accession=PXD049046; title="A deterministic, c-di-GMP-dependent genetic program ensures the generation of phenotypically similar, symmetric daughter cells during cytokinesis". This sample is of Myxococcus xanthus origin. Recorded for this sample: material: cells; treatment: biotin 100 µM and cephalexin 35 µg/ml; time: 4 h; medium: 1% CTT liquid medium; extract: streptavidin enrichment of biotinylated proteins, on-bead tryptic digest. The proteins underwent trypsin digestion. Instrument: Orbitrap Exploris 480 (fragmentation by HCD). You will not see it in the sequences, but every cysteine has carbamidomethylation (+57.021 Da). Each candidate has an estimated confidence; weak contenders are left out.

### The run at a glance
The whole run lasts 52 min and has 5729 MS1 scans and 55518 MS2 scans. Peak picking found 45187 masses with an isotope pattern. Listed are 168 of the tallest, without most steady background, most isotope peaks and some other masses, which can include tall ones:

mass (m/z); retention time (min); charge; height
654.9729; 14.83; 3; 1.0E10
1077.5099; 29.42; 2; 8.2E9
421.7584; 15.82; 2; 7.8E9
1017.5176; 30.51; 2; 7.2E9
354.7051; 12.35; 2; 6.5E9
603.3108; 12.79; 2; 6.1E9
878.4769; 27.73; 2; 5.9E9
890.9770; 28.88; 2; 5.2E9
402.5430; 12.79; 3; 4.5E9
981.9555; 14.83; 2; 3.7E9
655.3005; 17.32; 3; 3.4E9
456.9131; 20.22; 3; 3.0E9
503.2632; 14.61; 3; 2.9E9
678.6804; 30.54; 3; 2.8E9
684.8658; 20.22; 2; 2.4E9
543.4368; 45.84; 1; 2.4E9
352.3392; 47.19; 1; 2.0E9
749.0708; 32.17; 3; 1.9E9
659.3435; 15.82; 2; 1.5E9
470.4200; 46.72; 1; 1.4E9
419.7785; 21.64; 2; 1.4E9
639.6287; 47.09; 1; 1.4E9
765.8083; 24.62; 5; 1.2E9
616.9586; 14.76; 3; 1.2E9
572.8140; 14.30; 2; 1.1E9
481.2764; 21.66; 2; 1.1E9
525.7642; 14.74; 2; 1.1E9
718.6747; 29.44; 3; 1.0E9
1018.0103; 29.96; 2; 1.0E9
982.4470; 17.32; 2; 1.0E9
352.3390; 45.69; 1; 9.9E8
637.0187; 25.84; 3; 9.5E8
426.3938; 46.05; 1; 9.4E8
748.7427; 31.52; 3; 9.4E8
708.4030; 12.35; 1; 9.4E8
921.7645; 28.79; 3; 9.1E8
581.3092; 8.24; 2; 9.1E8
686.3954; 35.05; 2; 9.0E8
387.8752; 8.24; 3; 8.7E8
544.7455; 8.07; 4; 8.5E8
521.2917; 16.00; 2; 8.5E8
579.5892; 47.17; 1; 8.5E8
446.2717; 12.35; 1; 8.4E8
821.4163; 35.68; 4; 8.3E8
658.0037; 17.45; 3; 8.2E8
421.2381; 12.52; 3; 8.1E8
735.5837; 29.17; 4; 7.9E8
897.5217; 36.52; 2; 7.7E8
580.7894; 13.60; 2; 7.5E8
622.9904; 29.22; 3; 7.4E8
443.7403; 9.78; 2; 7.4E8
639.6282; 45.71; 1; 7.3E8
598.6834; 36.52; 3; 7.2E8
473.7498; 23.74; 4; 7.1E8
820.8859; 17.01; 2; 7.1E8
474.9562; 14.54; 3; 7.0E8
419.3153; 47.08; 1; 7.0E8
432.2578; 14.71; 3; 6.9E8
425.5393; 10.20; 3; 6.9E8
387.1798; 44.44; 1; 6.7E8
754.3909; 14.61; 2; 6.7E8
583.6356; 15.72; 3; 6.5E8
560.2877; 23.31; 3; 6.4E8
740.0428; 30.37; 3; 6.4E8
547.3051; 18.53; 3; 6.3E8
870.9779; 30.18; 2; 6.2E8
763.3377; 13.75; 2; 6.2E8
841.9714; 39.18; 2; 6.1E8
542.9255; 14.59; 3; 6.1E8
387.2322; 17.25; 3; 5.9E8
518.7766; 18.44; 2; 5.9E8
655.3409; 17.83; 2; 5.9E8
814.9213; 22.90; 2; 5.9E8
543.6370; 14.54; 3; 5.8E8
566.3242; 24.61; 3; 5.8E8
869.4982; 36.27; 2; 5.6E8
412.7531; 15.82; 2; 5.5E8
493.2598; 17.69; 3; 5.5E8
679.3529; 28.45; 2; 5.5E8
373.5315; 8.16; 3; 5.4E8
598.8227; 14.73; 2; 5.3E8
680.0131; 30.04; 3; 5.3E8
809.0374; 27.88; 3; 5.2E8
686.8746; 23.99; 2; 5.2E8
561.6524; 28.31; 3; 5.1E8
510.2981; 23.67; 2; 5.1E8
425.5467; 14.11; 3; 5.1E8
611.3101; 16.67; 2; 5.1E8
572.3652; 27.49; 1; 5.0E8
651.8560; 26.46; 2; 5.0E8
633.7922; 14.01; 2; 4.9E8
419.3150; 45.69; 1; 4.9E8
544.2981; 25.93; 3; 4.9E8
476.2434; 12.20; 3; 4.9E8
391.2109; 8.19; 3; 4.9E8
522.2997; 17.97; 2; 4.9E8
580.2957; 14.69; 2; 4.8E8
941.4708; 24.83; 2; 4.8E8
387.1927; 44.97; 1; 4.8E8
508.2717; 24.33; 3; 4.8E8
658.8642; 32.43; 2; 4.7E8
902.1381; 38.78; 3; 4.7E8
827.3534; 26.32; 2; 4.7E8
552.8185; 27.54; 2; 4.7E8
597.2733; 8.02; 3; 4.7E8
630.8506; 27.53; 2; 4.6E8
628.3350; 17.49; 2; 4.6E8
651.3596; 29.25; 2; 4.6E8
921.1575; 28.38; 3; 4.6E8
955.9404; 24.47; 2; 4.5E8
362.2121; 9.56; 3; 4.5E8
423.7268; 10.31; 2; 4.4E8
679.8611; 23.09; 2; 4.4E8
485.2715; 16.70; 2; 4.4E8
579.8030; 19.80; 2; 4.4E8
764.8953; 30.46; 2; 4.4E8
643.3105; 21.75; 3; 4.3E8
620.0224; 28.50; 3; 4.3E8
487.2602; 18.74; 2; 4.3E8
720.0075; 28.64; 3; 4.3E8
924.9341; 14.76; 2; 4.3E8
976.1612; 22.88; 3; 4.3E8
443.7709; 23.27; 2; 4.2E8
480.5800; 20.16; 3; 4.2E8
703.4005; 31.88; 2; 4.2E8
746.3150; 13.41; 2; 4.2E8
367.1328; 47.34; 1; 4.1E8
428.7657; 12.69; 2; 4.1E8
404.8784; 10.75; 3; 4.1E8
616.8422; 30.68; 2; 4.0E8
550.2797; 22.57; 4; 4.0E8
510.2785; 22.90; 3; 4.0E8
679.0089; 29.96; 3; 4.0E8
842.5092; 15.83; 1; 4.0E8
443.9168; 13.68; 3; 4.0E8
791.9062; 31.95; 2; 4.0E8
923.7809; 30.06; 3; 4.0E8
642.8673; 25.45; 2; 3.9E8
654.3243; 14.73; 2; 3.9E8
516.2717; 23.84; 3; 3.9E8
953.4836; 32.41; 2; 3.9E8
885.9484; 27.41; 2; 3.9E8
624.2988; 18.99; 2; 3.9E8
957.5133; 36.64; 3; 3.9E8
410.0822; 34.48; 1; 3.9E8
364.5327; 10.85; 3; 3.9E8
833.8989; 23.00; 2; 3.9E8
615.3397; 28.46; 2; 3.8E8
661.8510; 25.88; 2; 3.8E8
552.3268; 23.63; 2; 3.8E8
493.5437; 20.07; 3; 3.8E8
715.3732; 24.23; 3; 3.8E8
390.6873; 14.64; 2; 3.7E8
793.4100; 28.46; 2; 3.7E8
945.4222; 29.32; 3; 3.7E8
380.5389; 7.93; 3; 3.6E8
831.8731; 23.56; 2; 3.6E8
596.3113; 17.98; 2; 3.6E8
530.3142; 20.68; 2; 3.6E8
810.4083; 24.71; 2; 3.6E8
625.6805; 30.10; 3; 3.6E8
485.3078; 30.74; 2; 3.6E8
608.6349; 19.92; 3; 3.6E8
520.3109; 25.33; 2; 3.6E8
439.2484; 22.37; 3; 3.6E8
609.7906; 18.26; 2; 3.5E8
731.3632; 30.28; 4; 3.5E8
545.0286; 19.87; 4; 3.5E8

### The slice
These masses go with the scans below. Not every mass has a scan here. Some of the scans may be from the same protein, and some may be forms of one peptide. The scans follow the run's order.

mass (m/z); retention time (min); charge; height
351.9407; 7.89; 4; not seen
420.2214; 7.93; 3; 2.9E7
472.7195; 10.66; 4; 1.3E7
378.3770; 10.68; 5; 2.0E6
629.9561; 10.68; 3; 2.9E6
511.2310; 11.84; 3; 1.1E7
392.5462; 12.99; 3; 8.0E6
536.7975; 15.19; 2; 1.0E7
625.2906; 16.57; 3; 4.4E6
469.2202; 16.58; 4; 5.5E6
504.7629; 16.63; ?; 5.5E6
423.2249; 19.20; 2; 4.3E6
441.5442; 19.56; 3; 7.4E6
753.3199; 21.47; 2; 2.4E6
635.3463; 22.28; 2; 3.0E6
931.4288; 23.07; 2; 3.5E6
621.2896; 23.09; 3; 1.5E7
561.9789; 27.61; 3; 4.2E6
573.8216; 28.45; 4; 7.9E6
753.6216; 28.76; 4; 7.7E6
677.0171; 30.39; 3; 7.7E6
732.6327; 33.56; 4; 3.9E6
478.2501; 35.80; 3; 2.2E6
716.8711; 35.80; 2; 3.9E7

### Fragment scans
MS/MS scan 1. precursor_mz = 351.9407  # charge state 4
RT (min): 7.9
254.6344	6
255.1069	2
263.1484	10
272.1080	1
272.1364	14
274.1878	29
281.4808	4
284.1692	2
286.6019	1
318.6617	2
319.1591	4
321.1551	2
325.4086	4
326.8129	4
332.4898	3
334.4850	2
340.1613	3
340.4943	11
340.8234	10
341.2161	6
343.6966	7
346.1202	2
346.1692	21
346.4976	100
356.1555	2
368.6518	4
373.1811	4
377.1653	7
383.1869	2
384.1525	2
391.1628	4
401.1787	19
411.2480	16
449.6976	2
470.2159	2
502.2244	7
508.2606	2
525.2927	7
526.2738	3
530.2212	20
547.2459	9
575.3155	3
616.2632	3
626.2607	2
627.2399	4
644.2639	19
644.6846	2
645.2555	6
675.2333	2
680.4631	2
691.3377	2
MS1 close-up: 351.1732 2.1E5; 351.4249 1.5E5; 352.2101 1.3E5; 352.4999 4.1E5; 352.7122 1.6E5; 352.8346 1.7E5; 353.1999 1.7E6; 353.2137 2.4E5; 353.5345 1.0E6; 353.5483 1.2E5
Proposed peptides: unknown

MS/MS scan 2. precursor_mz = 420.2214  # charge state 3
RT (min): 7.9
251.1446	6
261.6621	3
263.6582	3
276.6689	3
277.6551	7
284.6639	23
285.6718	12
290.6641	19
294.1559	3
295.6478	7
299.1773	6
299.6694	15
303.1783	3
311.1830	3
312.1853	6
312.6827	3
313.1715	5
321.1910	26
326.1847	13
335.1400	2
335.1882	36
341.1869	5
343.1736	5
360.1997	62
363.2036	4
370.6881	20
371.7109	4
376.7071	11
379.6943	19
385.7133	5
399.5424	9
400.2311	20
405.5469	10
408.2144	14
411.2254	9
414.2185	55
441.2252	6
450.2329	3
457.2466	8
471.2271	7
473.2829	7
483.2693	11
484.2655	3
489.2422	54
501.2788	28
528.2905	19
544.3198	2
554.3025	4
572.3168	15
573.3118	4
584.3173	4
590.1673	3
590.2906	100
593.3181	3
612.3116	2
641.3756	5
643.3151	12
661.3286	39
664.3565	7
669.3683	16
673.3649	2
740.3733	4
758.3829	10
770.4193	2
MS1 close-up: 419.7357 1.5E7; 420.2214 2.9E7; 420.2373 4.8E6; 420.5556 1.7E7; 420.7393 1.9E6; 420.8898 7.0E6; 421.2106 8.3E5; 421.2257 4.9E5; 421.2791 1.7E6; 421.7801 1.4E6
Proposed peptides: {"RKDTPATEGQR": "99%"}
Peak identities:
303.1783: y2
360.1997: y3
489.2422: y4
590.2906: y5
295.6478: y5²⁺
661.3286: y6
758.3829: y7
379.6943: y7²⁺
400.2311: b3
501.2788: b4
251.1446: b4²⁺
299.6694: b5²⁺
669.3683: b6
335.1882: b6²⁺
770.4193: b7
385.7133: b7²⁺
450.2329: b8²⁺
343.1736: y3-NH3
471.2271: y4-H2O
643.3151: y6-H2O
740.3733: y7-H2O
370.6881: y7-H2O²⁺
483.2693: b4-H2O
290.6641: b5-H2O²⁺
326.1847: b6-H2O²⁺
376.7071: b7-H2O²⁺
441.2252: b8-H2O²⁺
473.2829: a4
641.3756: a6
414.2185: precursor-H2O³⁺

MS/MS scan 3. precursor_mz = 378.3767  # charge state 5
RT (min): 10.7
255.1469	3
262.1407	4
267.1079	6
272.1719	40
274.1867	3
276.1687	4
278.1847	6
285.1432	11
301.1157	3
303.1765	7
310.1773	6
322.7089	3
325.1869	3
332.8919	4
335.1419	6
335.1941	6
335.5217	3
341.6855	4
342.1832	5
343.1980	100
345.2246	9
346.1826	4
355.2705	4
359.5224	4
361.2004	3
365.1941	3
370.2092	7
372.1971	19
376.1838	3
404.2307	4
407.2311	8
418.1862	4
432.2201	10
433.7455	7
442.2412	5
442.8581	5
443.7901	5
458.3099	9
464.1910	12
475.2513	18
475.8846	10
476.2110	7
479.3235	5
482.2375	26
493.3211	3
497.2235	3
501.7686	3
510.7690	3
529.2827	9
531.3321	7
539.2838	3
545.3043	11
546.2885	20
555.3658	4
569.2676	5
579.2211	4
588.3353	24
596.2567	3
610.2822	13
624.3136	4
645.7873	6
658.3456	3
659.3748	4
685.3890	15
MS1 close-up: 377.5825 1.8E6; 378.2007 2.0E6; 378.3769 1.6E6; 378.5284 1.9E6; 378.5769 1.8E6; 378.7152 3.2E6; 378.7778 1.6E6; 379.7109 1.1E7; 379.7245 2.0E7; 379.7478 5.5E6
Proposed peptides: {"VHQAACDKHDAGYYPR": "60%"}
Peak identities:
272.1719: y2
365.1941: b3
645.7873: b12²⁺
255.1469: y2-NH3

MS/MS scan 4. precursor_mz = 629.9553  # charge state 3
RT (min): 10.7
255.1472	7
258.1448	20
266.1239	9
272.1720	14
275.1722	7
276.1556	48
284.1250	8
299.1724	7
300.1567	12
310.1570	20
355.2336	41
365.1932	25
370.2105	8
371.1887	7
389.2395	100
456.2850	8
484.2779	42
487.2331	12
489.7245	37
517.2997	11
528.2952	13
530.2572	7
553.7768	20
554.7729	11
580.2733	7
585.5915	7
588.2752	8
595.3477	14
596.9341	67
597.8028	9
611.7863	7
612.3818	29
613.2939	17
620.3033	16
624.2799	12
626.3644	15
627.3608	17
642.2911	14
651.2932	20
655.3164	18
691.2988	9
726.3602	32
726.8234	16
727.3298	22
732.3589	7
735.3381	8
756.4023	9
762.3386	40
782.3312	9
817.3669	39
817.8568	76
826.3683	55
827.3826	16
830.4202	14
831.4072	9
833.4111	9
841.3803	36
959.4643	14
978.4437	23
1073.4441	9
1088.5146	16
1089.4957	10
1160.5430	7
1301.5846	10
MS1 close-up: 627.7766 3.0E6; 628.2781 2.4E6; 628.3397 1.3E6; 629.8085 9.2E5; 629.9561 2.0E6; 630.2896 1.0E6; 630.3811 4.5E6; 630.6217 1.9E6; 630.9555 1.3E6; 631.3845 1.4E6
Proposed peptides: {"VHQAACDKHDAGYYPR": "99%"}
Peak identities:
272.1720: y2
655.3164: y5
726.3602: y6
841.3803: y7
978.4437: y8
489.7245: y8²⁺
553.7768: y9²⁺
691.2988: y11²⁺
726.8234: y12²⁺
762.3386: y13²⁺
826.3683: y14²⁺
596.9341: y15³⁺
365.1932: b3
782.3312: b7
727.3298: b13²⁺
255.1472: y2-NH3
1088.5146: y9-H2O
1089.4957: y9-NH3
817.3669: y14-H2O²⁺
817.8568: y14-NH3²⁺
624.2799: precursor-NH3³⁺
266.1239: internal HQ

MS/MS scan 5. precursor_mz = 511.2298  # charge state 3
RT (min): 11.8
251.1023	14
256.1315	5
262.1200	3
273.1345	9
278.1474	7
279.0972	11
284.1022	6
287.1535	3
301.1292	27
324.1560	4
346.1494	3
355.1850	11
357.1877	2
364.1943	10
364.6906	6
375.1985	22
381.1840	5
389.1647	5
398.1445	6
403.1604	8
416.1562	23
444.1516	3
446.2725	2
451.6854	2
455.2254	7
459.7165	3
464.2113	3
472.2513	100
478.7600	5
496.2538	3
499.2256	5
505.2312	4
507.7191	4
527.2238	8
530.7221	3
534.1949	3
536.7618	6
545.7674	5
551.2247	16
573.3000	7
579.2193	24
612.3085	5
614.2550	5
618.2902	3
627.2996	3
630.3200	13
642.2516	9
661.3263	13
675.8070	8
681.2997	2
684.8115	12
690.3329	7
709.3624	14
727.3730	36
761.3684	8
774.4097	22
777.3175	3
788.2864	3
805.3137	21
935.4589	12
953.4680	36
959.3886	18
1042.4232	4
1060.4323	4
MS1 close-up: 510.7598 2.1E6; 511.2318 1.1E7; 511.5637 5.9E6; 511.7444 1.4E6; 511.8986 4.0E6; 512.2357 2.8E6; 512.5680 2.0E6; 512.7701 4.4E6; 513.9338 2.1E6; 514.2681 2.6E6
Proposed peptides: {"YDYHPEPGTPEAR": "99%"}
Peak identities:
375.1985: y3
472.2513: y4
573.3000: y5
287.1535: y5²⁺
630.3200: y6
727.3730: y7
364.1943: y7²⁺
953.4680: y9
545.7674: y10²⁺
627.2996: y11²⁺
684.8115: y12²⁺
279.0972: b2
579.2193: b4
805.3137: b6
403.1604: b6²⁺
451.6854: b7²⁺
959.3886: b8
1060.4323: b9
530.7221: b9²⁺
357.1877: y3-H2O
455.2254: y4-NH3
278.1474: y5-H2O²⁺
612.3085: y6-H2O
709.3624: y7-H2O
355.1850: y7-H2O²⁺
935.4589: y9-H2O
536.7618: y10-H2O²⁺
618.2902: y11-H2O²⁺
675.8070: y12-H2O²⁺
1042.4232: b9-H2O
251.1023: a2
551.2247: a4
777.3175: a6
505.2312: precursor-H2O³⁺
256.1315: internal PGT
273.1345: internal YH-CO
301.1292: internal YH
324.1560: internal PEP
416.1562: internal DYH
527.2238: internal YHPE

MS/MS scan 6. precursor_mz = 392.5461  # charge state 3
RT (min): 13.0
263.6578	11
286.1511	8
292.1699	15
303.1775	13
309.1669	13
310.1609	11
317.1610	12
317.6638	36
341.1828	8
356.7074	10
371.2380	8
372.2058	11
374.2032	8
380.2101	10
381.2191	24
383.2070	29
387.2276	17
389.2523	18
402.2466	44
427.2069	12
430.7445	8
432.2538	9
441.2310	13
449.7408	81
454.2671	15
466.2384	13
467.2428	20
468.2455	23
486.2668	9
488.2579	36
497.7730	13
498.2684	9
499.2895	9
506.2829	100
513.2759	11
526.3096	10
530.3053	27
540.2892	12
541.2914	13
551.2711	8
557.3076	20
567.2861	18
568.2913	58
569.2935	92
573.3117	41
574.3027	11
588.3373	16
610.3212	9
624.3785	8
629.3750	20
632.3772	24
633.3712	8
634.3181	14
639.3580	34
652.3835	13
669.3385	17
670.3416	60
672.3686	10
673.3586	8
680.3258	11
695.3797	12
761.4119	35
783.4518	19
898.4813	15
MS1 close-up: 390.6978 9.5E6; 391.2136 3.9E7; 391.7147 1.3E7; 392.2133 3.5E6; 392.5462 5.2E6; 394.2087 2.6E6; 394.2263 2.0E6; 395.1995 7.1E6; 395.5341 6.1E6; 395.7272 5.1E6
Proposed peptides: {"TVDVESLKER": "90%"}
Peak identities:
432.2538: y3
632.3772: y5
761.4119: y6
430.7445: y7²⁺
488.2579: y8²⁺
286.1511: y2-H2O
372.2058: y6-H2O²⁺

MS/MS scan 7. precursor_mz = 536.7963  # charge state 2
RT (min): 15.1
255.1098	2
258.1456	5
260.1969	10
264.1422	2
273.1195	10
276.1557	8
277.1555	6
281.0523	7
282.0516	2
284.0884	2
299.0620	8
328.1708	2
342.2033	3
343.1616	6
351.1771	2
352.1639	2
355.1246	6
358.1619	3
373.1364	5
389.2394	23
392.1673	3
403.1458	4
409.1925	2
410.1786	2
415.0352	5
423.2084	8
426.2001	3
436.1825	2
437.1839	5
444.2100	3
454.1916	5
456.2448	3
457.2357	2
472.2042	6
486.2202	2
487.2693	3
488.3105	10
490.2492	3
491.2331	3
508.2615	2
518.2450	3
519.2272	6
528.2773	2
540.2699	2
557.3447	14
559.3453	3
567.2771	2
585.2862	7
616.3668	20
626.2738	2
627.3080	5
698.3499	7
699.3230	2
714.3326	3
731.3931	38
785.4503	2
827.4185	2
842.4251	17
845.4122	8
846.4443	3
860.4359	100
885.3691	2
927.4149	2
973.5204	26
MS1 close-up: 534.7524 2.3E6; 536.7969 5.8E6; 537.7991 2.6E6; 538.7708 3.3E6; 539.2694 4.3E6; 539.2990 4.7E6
Proposed peptides: {"VLEDGAVLEK": "99%"}
Peak identities:
276.1557: y2
389.2394: y3
488.3105: y4
559.3453: y5
616.3668: y6
731.3931: y7
860.4359: y8
973.5204: y9
487.2693: y9²⁺
342.2033: b3
585.2862: b6
258.1456: y2-H2O
842.4251: y8-H2O
567.2771: b6-H2O
343.1616: internal DGAV
358.1619: internal LED
373.1364: internal EDGA
Apparently also in the isolation window: TGEDIPITAR (2+), giving b4 403.1458, y5 557.3447, y7 785.4503, b8 827.4185

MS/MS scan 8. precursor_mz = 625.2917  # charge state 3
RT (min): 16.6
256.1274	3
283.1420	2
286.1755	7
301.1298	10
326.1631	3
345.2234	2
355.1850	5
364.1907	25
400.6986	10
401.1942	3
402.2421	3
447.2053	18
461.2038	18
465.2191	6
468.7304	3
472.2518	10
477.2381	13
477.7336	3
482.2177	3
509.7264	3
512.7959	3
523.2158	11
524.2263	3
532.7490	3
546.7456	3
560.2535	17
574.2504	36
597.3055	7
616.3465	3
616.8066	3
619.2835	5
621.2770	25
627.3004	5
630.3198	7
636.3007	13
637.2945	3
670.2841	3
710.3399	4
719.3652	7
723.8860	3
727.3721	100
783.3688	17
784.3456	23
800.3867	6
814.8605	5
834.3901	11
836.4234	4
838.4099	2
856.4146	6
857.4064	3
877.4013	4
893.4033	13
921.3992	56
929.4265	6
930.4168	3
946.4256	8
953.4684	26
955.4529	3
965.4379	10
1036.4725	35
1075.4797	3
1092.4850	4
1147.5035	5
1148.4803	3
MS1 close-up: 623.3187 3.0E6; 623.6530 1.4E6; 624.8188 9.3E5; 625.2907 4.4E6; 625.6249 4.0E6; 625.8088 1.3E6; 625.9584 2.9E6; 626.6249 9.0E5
Relative to scan 5, the neutral mass is about 342.19 Da heavier. The peaks in common include scan 5's y4, y6, y7, y7²⁺, y9 and y11²⁺. Moved by the same mass, divided by the ion's charge: scan 5's b2 to 621.2770 (b4 here), b4 to 921.3992 (b6 here), b6 to 1147.5035 (b8 here), b6²⁺ to 574.2504 (b8²⁺ here).
Proposed peptides: {"WRYDYHPEPGTPEAR": "99%"}
Peak identities:
472.2518: y4
630.3198: y6
727.3721: y7
364.1907: y7²⁺
856.4146: y8
953.4684: y9
477.2381: y9²⁺
627.3004: y11²⁺
621.2770: b4
784.3456: b5
921.3992: b6
461.2038: b6²⁺
509.7264: b7²⁺
1147.5035: b8
574.2504: b8²⁺
814.8605: b13²⁺
710.3399: y7-NH3
355.1850: y7-H2O²⁺
838.4099: y8-H2O
326.1631: b2-NH3
893.4033: a6
619.2835: precursor-H2O³⁺
256.1274: internal PGT
301.1298: internal YH
Apparently also in the isolation window: RKVEDGDEYFICSEK (3+), giving y4 523.2158, y5 636.3007, y6 783.3688, b7 800.3867, b8 929.4265, y8 1075.4797

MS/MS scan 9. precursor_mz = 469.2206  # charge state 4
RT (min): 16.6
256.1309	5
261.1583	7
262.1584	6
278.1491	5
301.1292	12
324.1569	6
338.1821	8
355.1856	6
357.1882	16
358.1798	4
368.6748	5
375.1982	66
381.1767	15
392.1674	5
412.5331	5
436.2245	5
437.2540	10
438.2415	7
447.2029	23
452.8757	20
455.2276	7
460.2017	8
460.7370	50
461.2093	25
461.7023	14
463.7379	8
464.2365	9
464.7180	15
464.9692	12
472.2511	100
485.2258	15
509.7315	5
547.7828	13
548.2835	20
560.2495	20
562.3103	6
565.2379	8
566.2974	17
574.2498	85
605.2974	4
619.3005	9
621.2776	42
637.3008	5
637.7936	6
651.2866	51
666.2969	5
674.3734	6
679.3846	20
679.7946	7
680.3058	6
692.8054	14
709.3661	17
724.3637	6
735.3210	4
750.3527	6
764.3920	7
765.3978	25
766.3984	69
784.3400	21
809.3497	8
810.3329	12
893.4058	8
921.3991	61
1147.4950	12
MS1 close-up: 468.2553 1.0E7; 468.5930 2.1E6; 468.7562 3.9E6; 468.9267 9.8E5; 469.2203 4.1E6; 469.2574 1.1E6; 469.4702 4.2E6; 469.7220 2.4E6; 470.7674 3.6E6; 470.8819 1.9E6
Same neutral mass as scan 8, at another charge and at about the same time. Shared peaks include that scan's b4, b5, b6, b7²⁺, b8, b8²⁺ and y4.
Proposed peptides: {"WRYDYHPEPGTPEAR": "99%"}
Peak identities:
375.1982: y3
472.2511: y4
621.2776: b4
784.3400: b5
921.3991: b6
509.7315: b7²⁺
1147.4950: b8
574.2498: b8²⁺
651.2866: b10²⁺
357.1882: y3-H2O
455.2276: y4-NH3
278.1491: y5-H2O²⁺
709.3661: y7-H2O
355.1856: y7-H2O²⁺
692.8054: b11-H2O²⁺
893.4058: a6
464.7180: precursor-H2O⁴⁺
256.1309: internal PGT
301.1292: internal YH
324.1569: internal PEP
381.1767: internal PEPG
464.9692: precursor-H2O⁴⁺ M+1

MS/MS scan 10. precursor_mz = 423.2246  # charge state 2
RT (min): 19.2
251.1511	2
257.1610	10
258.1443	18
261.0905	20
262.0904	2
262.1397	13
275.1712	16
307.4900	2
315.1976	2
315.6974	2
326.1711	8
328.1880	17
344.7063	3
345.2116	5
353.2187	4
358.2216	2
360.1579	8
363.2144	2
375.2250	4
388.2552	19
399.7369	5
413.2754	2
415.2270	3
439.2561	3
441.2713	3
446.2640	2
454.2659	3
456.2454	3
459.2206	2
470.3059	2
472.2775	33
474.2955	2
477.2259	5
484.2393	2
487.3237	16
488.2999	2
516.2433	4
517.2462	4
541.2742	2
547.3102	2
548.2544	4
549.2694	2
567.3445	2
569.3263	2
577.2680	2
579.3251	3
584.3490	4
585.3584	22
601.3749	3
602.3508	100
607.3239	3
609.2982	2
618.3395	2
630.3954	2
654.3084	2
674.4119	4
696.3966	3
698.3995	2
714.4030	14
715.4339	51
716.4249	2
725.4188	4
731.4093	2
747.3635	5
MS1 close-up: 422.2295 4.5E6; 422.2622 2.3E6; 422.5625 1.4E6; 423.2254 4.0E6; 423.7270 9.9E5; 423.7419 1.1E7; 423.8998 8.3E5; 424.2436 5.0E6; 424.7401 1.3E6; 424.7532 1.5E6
Proposed peptides: {"MELPLDK": "99%"}
Peak identities:
262.1397: y2
375.2250: y3
472.2775: y4
585.3584: y5
714.4030: y6
261.0905: b2
454.2659: y4-H2O
567.3445: y5-H2O
696.3966: y6-H2O
326.1711: internal PLD
439.2561: internal LPLD
Apparently also in the isolation window: MIDVLQK (2+), giving y2 275.1712, b3 360.1579, y3 388.2552, y4 487.3237, y5 602.3508, y6 715.4339

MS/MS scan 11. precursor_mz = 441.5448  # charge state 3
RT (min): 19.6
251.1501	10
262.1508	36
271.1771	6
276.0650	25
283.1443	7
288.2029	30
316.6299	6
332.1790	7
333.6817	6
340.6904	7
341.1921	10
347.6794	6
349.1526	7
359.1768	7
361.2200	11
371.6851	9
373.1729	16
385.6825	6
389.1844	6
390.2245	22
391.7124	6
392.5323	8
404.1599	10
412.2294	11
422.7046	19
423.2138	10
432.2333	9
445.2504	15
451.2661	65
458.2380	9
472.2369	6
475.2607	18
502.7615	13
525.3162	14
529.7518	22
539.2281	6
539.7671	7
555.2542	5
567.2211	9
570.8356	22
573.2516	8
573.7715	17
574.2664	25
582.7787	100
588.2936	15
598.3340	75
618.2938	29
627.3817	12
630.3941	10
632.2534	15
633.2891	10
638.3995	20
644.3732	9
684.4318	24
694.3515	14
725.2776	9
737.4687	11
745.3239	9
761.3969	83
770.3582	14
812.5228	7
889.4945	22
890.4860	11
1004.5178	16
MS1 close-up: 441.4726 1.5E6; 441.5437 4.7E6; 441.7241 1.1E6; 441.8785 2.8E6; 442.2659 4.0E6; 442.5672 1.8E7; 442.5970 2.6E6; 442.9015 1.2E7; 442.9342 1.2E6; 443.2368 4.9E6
Proposed peptides: {"SACDKYFYLR": "99%"}
Peak identities:
288.2029: y2
451.2661: y3
598.3340: y4
761.3969: y5
889.4945: y6
445.2504: y6²⁺
1004.5178: y7
502.7615: y7²⁺
582.7787: y8²⁺
618.2938: y9²⁺
271.1771: y2-NH3
573.7715: y8-H2O²⁺
574.2664: y8-NH3²⁺
276.0650: internal CD
404.1599: internal CDK
567.2211: internal CDKY

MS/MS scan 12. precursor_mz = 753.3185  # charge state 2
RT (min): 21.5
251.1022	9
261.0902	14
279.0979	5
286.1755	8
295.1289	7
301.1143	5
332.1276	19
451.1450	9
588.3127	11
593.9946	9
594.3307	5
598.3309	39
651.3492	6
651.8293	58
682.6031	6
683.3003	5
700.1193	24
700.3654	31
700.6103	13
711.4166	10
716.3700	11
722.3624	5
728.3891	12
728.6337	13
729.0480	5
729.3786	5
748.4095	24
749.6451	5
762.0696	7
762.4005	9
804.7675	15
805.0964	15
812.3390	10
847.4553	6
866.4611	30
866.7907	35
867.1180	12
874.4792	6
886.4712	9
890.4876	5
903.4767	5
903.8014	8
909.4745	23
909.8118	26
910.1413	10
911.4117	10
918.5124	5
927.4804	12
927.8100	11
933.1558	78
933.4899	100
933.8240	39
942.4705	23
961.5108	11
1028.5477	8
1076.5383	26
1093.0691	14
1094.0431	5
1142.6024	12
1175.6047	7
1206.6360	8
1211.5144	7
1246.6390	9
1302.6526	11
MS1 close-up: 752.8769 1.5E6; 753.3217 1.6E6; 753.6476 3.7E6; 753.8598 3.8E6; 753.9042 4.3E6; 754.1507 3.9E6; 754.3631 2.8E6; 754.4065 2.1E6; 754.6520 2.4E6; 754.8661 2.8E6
Proposed peptides: {"SDHTLEEVGQDFE": "55%"}
Peak identities:
295.1289: y2
683.3003: b6
812.3390: b7
911.4117: b8
1211.5144: b11

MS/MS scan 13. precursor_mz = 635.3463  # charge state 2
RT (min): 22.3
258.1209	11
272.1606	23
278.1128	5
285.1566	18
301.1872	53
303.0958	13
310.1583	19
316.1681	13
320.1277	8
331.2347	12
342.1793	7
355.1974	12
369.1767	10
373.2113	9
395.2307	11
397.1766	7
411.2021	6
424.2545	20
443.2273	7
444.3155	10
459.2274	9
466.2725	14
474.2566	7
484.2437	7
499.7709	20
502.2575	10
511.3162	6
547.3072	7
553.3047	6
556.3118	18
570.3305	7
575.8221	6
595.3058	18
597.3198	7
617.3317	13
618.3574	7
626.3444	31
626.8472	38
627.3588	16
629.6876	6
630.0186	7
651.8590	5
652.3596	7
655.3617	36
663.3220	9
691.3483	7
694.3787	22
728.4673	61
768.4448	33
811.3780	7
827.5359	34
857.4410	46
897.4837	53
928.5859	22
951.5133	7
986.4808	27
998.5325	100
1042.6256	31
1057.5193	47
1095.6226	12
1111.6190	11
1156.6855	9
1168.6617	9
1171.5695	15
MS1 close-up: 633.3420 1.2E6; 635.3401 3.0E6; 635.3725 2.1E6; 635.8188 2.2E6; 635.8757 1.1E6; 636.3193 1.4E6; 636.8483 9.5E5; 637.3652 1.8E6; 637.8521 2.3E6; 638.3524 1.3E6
Proposed peptides: {"TGLTELK(+226.08)GPK": "90%"}
Peak identities:
301.1872: y3
655.3617: y4
768.4448: y5
897.4837: y6
998.5325: y7
499.7709: y7²⁺
1111.6190: y8
556.3118: y8²⁺
272.1606: b3
373.2113: b4
502.2575: b5
547.3072: y8-H2O²⁺
575.8221: y9-H2O²⁺
355.1974: b4-H2O
484.2437: b5-H2O
597.3198: b6-H2O
474.2566: a5
626.3444: precursor-H2O²⁺
626.8472: precursor-H2O²⁺ M+1

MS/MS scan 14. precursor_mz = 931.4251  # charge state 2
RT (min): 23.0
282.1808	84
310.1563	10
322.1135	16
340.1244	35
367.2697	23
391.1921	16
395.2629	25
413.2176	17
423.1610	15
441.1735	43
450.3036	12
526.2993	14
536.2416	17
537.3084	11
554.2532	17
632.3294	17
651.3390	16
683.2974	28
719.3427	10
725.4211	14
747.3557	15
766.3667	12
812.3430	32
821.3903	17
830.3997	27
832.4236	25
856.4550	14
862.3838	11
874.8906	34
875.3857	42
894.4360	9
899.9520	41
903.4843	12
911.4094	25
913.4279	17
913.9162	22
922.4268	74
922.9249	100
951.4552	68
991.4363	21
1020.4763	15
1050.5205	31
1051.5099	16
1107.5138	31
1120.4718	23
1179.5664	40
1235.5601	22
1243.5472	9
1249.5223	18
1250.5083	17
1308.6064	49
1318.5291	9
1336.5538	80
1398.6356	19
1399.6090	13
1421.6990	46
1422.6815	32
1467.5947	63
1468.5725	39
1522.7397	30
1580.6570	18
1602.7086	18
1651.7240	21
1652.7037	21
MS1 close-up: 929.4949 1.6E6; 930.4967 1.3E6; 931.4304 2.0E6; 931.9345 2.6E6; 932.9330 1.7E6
Proposed peptides: {"SDHTLEEVGQDFEVTR": "90%"}
Peak identities:
651.3390: y5
766.3667: y6
894.4360: y7
951.4552: y8
1050.5205: y9
1179.5664: y10
1308.6064: y11
1421.6990: y12
1522.7397: y13
830.3997: y14²⁺
340.1244: b3
441.1735: b4
554.2532: b5
683.2974: b6
812.3430: b7
911.4094: b8
821.3903: y14-H2O²⁺
322.1135: b3-H2O
423.1610: b4-H2O
536.2416: b5-H2O
922.4268: precursor-H2O²⁺
922.9249: precursor-NH3²⁺

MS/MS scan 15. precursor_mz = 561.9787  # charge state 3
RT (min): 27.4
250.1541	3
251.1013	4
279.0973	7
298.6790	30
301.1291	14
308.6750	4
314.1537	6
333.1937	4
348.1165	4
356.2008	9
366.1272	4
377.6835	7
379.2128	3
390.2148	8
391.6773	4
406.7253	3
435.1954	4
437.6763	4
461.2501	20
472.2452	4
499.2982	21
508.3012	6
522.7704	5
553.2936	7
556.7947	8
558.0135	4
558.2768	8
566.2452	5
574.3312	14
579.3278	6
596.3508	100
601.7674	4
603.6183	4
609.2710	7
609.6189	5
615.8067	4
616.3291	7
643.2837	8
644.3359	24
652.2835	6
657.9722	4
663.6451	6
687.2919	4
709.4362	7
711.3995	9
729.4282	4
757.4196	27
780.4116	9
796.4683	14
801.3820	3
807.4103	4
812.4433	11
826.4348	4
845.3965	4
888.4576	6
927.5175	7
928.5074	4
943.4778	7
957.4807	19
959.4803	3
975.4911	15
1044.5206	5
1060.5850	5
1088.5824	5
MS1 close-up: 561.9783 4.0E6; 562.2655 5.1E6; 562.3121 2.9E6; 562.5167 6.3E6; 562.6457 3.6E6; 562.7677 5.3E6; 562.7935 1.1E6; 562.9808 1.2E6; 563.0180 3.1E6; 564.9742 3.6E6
Proposed peptides: {"GRTESILMSLPPQVR": "90%"}
Peak identities:
499.2982: y4
250.1541: y4²⁺
596.3508: y5
298.6790: y5²⁺
709.4362: y6
796.4683: y7
927.5175: y8
644.3359: b6
757.4196: b7
379.2128: b7²⁺
888.4576: b8
975.4911: b9
1088.5824: b10
579.3278: y5-NH3
314.1537: b6-NH3²⁺
957.4807: b9-H2O
729.4282: a7
1060.5850: a10
Apparently also in the isolation window: GSIYHSHSFDATMTHIAGWK (4+), giving y2 333.1937, y3 390.2148, y4 461.2501, y5 574.3312, y7 812.4433, y8 943.4778

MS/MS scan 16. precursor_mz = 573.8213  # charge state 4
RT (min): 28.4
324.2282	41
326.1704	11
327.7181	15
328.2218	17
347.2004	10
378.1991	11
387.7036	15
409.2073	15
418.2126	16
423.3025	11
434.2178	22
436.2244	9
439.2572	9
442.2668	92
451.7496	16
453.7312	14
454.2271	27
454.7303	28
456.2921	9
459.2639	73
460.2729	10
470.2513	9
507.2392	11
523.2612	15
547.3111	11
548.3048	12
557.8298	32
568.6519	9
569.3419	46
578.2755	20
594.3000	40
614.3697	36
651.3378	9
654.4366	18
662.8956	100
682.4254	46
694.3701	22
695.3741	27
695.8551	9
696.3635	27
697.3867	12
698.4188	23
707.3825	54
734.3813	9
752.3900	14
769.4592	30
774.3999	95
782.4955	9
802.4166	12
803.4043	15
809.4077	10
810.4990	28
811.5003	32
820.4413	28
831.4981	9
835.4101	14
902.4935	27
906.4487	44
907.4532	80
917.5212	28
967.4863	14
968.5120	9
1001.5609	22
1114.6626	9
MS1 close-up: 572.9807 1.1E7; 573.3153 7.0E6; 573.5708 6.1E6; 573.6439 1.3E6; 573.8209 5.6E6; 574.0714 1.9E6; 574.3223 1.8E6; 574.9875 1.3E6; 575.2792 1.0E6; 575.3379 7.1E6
Proposed peptides: none found
A peptide near this m/z would explain some peaks: LREIGIQPDFLVCR (3+), giving y3 434.2178, b5 569.3419, b6 682.4254, y5 694.3701, y7 906.4487

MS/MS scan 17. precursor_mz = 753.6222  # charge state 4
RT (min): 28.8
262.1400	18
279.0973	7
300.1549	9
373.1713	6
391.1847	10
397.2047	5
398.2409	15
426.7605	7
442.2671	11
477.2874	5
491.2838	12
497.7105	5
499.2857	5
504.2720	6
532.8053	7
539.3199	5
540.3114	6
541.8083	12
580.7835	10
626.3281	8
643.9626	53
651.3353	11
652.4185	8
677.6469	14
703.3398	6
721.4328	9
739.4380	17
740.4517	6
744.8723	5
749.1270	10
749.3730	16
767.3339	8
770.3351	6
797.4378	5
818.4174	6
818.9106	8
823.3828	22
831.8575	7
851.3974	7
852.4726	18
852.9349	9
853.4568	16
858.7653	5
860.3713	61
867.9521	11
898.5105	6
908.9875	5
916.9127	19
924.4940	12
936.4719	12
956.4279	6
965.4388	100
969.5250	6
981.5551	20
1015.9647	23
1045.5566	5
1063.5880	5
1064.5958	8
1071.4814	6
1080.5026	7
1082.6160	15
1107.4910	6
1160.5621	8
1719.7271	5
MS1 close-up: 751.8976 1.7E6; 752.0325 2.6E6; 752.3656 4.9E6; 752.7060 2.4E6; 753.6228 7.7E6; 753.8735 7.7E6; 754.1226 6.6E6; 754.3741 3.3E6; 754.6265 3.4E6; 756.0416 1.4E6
Proposed peptides: {"IAKEPISLETPIGEEEDSHLGDFIEDK": "99%"}
Peak identities:
262.1400: y2
391.1847: y3
504.2720: y4
651.3353: y5
823.3828: y7
936.4719: y8
1160.5621: y10
580.7835: y10²⁺
767.3339: y13²⁺
831.8575: y14²⁺
1719.7271: y15
860.3713: y15²⁺
916.9127: y16²⁺
965.4388: y17²⁺
643.9626: y17³⁺
1015.9647: y18²⁺
677.6469: y18³⁺
442.2671: b4
539.3199: b5
739.4380: b7
426.7605: b8²⁺
981.5551: b9
491.2838: b9²⁺
1082.6160: b10
541.8083: b10²⁺
749.3730: b21³⁺
373.1713: y3-H2O
956.4279: y17-H2O²⁺
1071.4814: y19-H2O²⁺
721.4328: b7-H2O
1064.5958: b10-H2O
532.8053: b10-H2O²⁺
749.1270: precursor-H2O⁴⁺
300.1549: internal IGE

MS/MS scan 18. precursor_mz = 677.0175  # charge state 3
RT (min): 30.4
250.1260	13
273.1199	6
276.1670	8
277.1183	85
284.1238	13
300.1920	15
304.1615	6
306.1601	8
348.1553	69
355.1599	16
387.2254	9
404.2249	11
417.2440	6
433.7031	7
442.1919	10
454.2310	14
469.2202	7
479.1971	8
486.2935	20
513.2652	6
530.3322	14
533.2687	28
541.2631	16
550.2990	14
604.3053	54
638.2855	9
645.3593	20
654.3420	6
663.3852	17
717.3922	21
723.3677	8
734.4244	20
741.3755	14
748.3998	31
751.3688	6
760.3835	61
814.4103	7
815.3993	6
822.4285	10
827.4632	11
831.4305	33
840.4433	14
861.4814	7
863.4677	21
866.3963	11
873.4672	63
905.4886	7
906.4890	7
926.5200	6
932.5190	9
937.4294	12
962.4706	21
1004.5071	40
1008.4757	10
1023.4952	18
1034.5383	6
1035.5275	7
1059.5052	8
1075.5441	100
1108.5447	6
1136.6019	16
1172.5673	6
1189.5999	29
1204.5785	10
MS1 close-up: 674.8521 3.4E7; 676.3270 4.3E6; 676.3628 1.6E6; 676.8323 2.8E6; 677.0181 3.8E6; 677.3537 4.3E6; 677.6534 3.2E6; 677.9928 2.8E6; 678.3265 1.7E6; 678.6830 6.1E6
Proposed peptides: {"SLVSPADAVINMNLAEQTR": "99%"}
Peak identities:
276.1670: y2
404.2249: y3
533.2687: y4
604.3053: y5
717.3922: y6
831.4305: y7
962.4706: y8
1189.5999: y10
300.1920: b3
387.2254: b4
741.3755: b8
840.4433: b9
814.4103: y7-NH3
1172.5673: y10-NH3
723.3677: b8-H2O
822.4285: b9-H2O
284.1238: internal PAD
355.1599: internal PADA
454.2310: internal PADAV
Apparently also in the isolation window: FEAMIDDLIER (2+), giving b2 277.1183, y2 304.1615, b3 348.1553, y3 417.2440, b4 479.1971, y4 530.3322, y5 645.3593, y6 760.3835, y7 873.4672, y8 1004.5071, y9 1075.5441

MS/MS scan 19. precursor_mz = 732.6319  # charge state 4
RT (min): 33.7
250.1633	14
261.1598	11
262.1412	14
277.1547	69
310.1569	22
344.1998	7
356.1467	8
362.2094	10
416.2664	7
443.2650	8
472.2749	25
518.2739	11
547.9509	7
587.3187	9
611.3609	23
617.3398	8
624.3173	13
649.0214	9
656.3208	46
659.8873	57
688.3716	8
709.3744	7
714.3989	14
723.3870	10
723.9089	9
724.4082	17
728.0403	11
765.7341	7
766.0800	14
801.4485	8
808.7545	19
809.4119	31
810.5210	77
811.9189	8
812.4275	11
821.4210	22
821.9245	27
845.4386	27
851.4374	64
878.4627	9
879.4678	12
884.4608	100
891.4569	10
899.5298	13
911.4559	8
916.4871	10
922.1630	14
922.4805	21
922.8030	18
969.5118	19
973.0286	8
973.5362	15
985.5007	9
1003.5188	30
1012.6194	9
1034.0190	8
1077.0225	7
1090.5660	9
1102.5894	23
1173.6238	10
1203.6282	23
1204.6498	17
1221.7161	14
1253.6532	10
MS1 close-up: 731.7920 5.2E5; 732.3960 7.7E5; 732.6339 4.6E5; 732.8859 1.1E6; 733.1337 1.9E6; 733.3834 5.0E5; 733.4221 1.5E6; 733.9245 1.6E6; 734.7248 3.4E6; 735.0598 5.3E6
Against scan 10, the neutral mass is about 2082.06 Da heavier. Recurring here: that scan's y2, y4 and y6.
Proposed peptides: {"YLVQEIGREPTPEEIAEKMELPLDK": "99%"}
Peak identities:
262.1412: y2
472.2749: y4
714.3989: y6
845.4386: y7
973.5362: y8
1102.5894: y9
1173.6238: y10
587.3187: y10²⁺
547.9509: y14³⁺
728.0403: y19³⁺
765.7341: y20³⁺
808.7545: y21³⁺
851.4374: y22³⁺
884.4608: y23³⁺
922.1630: y24³⁺
277.1547: b2
821.4210: b14²⁺
812.4275: y14-H2O²⁺
911.4559: y16-H2O²⁺
1203.6282: y21-H2O²⁺
356.1467: internal PEE
821.9245: b14²⁺ M+1

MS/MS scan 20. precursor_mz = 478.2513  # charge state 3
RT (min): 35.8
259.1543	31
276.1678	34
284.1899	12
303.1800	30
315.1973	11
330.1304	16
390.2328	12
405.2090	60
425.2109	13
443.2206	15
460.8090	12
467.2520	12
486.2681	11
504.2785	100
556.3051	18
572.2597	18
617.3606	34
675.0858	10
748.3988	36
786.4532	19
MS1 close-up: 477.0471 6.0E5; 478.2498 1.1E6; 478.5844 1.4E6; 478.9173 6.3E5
Proposed peptides: {"AEELLEMLVETR": "99%"}
Peak identities:
276.1678: y2
405.2090: y3
504.2785: y4
617.3606: y5
748.3988: y6
330.1304: b3
443.2206: b4
556.3051: b5
486.2681: y4-H2O
425.2109: b4-H2O

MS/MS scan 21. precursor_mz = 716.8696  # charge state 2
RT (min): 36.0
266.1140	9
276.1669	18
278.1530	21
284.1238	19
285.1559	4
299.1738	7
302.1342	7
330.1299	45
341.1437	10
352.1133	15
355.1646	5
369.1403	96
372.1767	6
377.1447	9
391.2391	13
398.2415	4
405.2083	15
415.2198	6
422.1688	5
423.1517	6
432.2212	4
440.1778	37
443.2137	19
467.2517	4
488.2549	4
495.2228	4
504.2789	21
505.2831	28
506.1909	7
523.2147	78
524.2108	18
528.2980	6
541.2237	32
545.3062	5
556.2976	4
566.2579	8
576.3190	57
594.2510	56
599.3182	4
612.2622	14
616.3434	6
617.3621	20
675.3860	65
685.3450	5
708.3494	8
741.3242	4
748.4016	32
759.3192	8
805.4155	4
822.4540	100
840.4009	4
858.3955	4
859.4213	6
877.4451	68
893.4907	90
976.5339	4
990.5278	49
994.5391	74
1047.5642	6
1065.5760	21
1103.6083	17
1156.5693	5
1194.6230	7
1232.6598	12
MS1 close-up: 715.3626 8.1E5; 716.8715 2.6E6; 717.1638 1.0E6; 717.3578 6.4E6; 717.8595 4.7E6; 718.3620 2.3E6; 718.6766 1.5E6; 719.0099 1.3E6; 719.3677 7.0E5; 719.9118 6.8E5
Same neutral mass as scan 20, in a different charge state and at about the same time. Shared peaks include that scan's b3, b4, b5, y2, y3, y4, y5 and y6.
Proposed peptides: {"AEELLEMLVETR": "99%"}
Peak identities:
276.1669: y2
405.2083: y3
504.2789: y4
617.3621: y5
748.4016: y6
877.4451: y7
990.5278: y8
1103.6083: y9
1232.6598: y10
330.1299: b3
443.2137: b4
556.2976: b5
685.3450: b6
302.1342: a3
415.2198: a4
372.1767: internal EEL

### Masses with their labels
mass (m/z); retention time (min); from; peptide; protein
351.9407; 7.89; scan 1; unknown; -
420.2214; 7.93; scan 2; RKDTPATEGQR; hemF
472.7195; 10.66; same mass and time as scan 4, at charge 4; VHQAACDKHDAGYYPR; hemF
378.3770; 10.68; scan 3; VHQAACDKHDAGYYPR (uncertain); hemF, if the peptide is right
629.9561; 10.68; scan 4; VHQAACDKHDAGYYPR; hemF
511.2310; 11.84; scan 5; YDYHPEPGTPEAR; hemF
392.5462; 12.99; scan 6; TVDVESLKER; hemF
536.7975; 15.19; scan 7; VLEDGAVLEK; hemF
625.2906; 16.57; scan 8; WRYDYHPEPGTPEAR; hemF
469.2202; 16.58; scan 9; WRYDYHPEPGTPEAR; hemF
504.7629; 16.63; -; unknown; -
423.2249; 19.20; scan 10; MELPLDK; rpoD
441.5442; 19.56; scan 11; SACDKYFYLR; hemF
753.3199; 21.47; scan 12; SDHTLEEVGQDFE (uncertain); rpoD, if the peptide is right
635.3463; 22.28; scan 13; TGLTELK(+226.08)GPK; Uncharacterized protein (A0AAE6KRX4)
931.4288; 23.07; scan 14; SDHTLEEVGQDFEVTR; rpoD
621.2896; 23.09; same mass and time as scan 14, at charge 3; SDHTLEEVGQDFEVTR; rpoD
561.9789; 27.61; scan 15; GRTESILMSLPPQVR; hemF
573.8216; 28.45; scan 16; unknown; -
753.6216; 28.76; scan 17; IAKEPISLETPIGEEEDSHLGDFIEDK; rpoD
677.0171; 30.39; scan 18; SLVSPADAVINMNLAEQTR; rpoD
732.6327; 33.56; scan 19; YLVQEIGREPTPEEIAEKMELPLDK; rpoD
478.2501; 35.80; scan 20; AEELLEMLVETR; Uncharacterized protein (A0AAE6KRX4)
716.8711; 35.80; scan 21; AEELLEMLVETR; Uncharacterized protein (A0AAE6KRX4)

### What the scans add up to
- Scans 2, 4, 5, 6, 7, 8, 9, 11 and 15: 8 peptides of coproporphyrinogen oxidase (hemF, Q1CXJ4). These scans cover residues 3-12, 54-63, 146-161, 164-173, 218-228 and 257-286 of its 301 residues. Scan 3 may belong here too.
- Scans 10, 14, 17, 18 and 19: 5 peptides of RNA polymerase sigma factor RpoD (rpoD, P17531). These scans cover residues 564-588, 595-640 and 664-679 of its 708 residues. Scan 12 may belong here too.
- Scans 13, 20 and 21: 2 peptides of Uncharacterized protein (BHS09_11675, A0AAE6KRX4). These scans cover residues 52-61 and 75-86 of its 100 residues.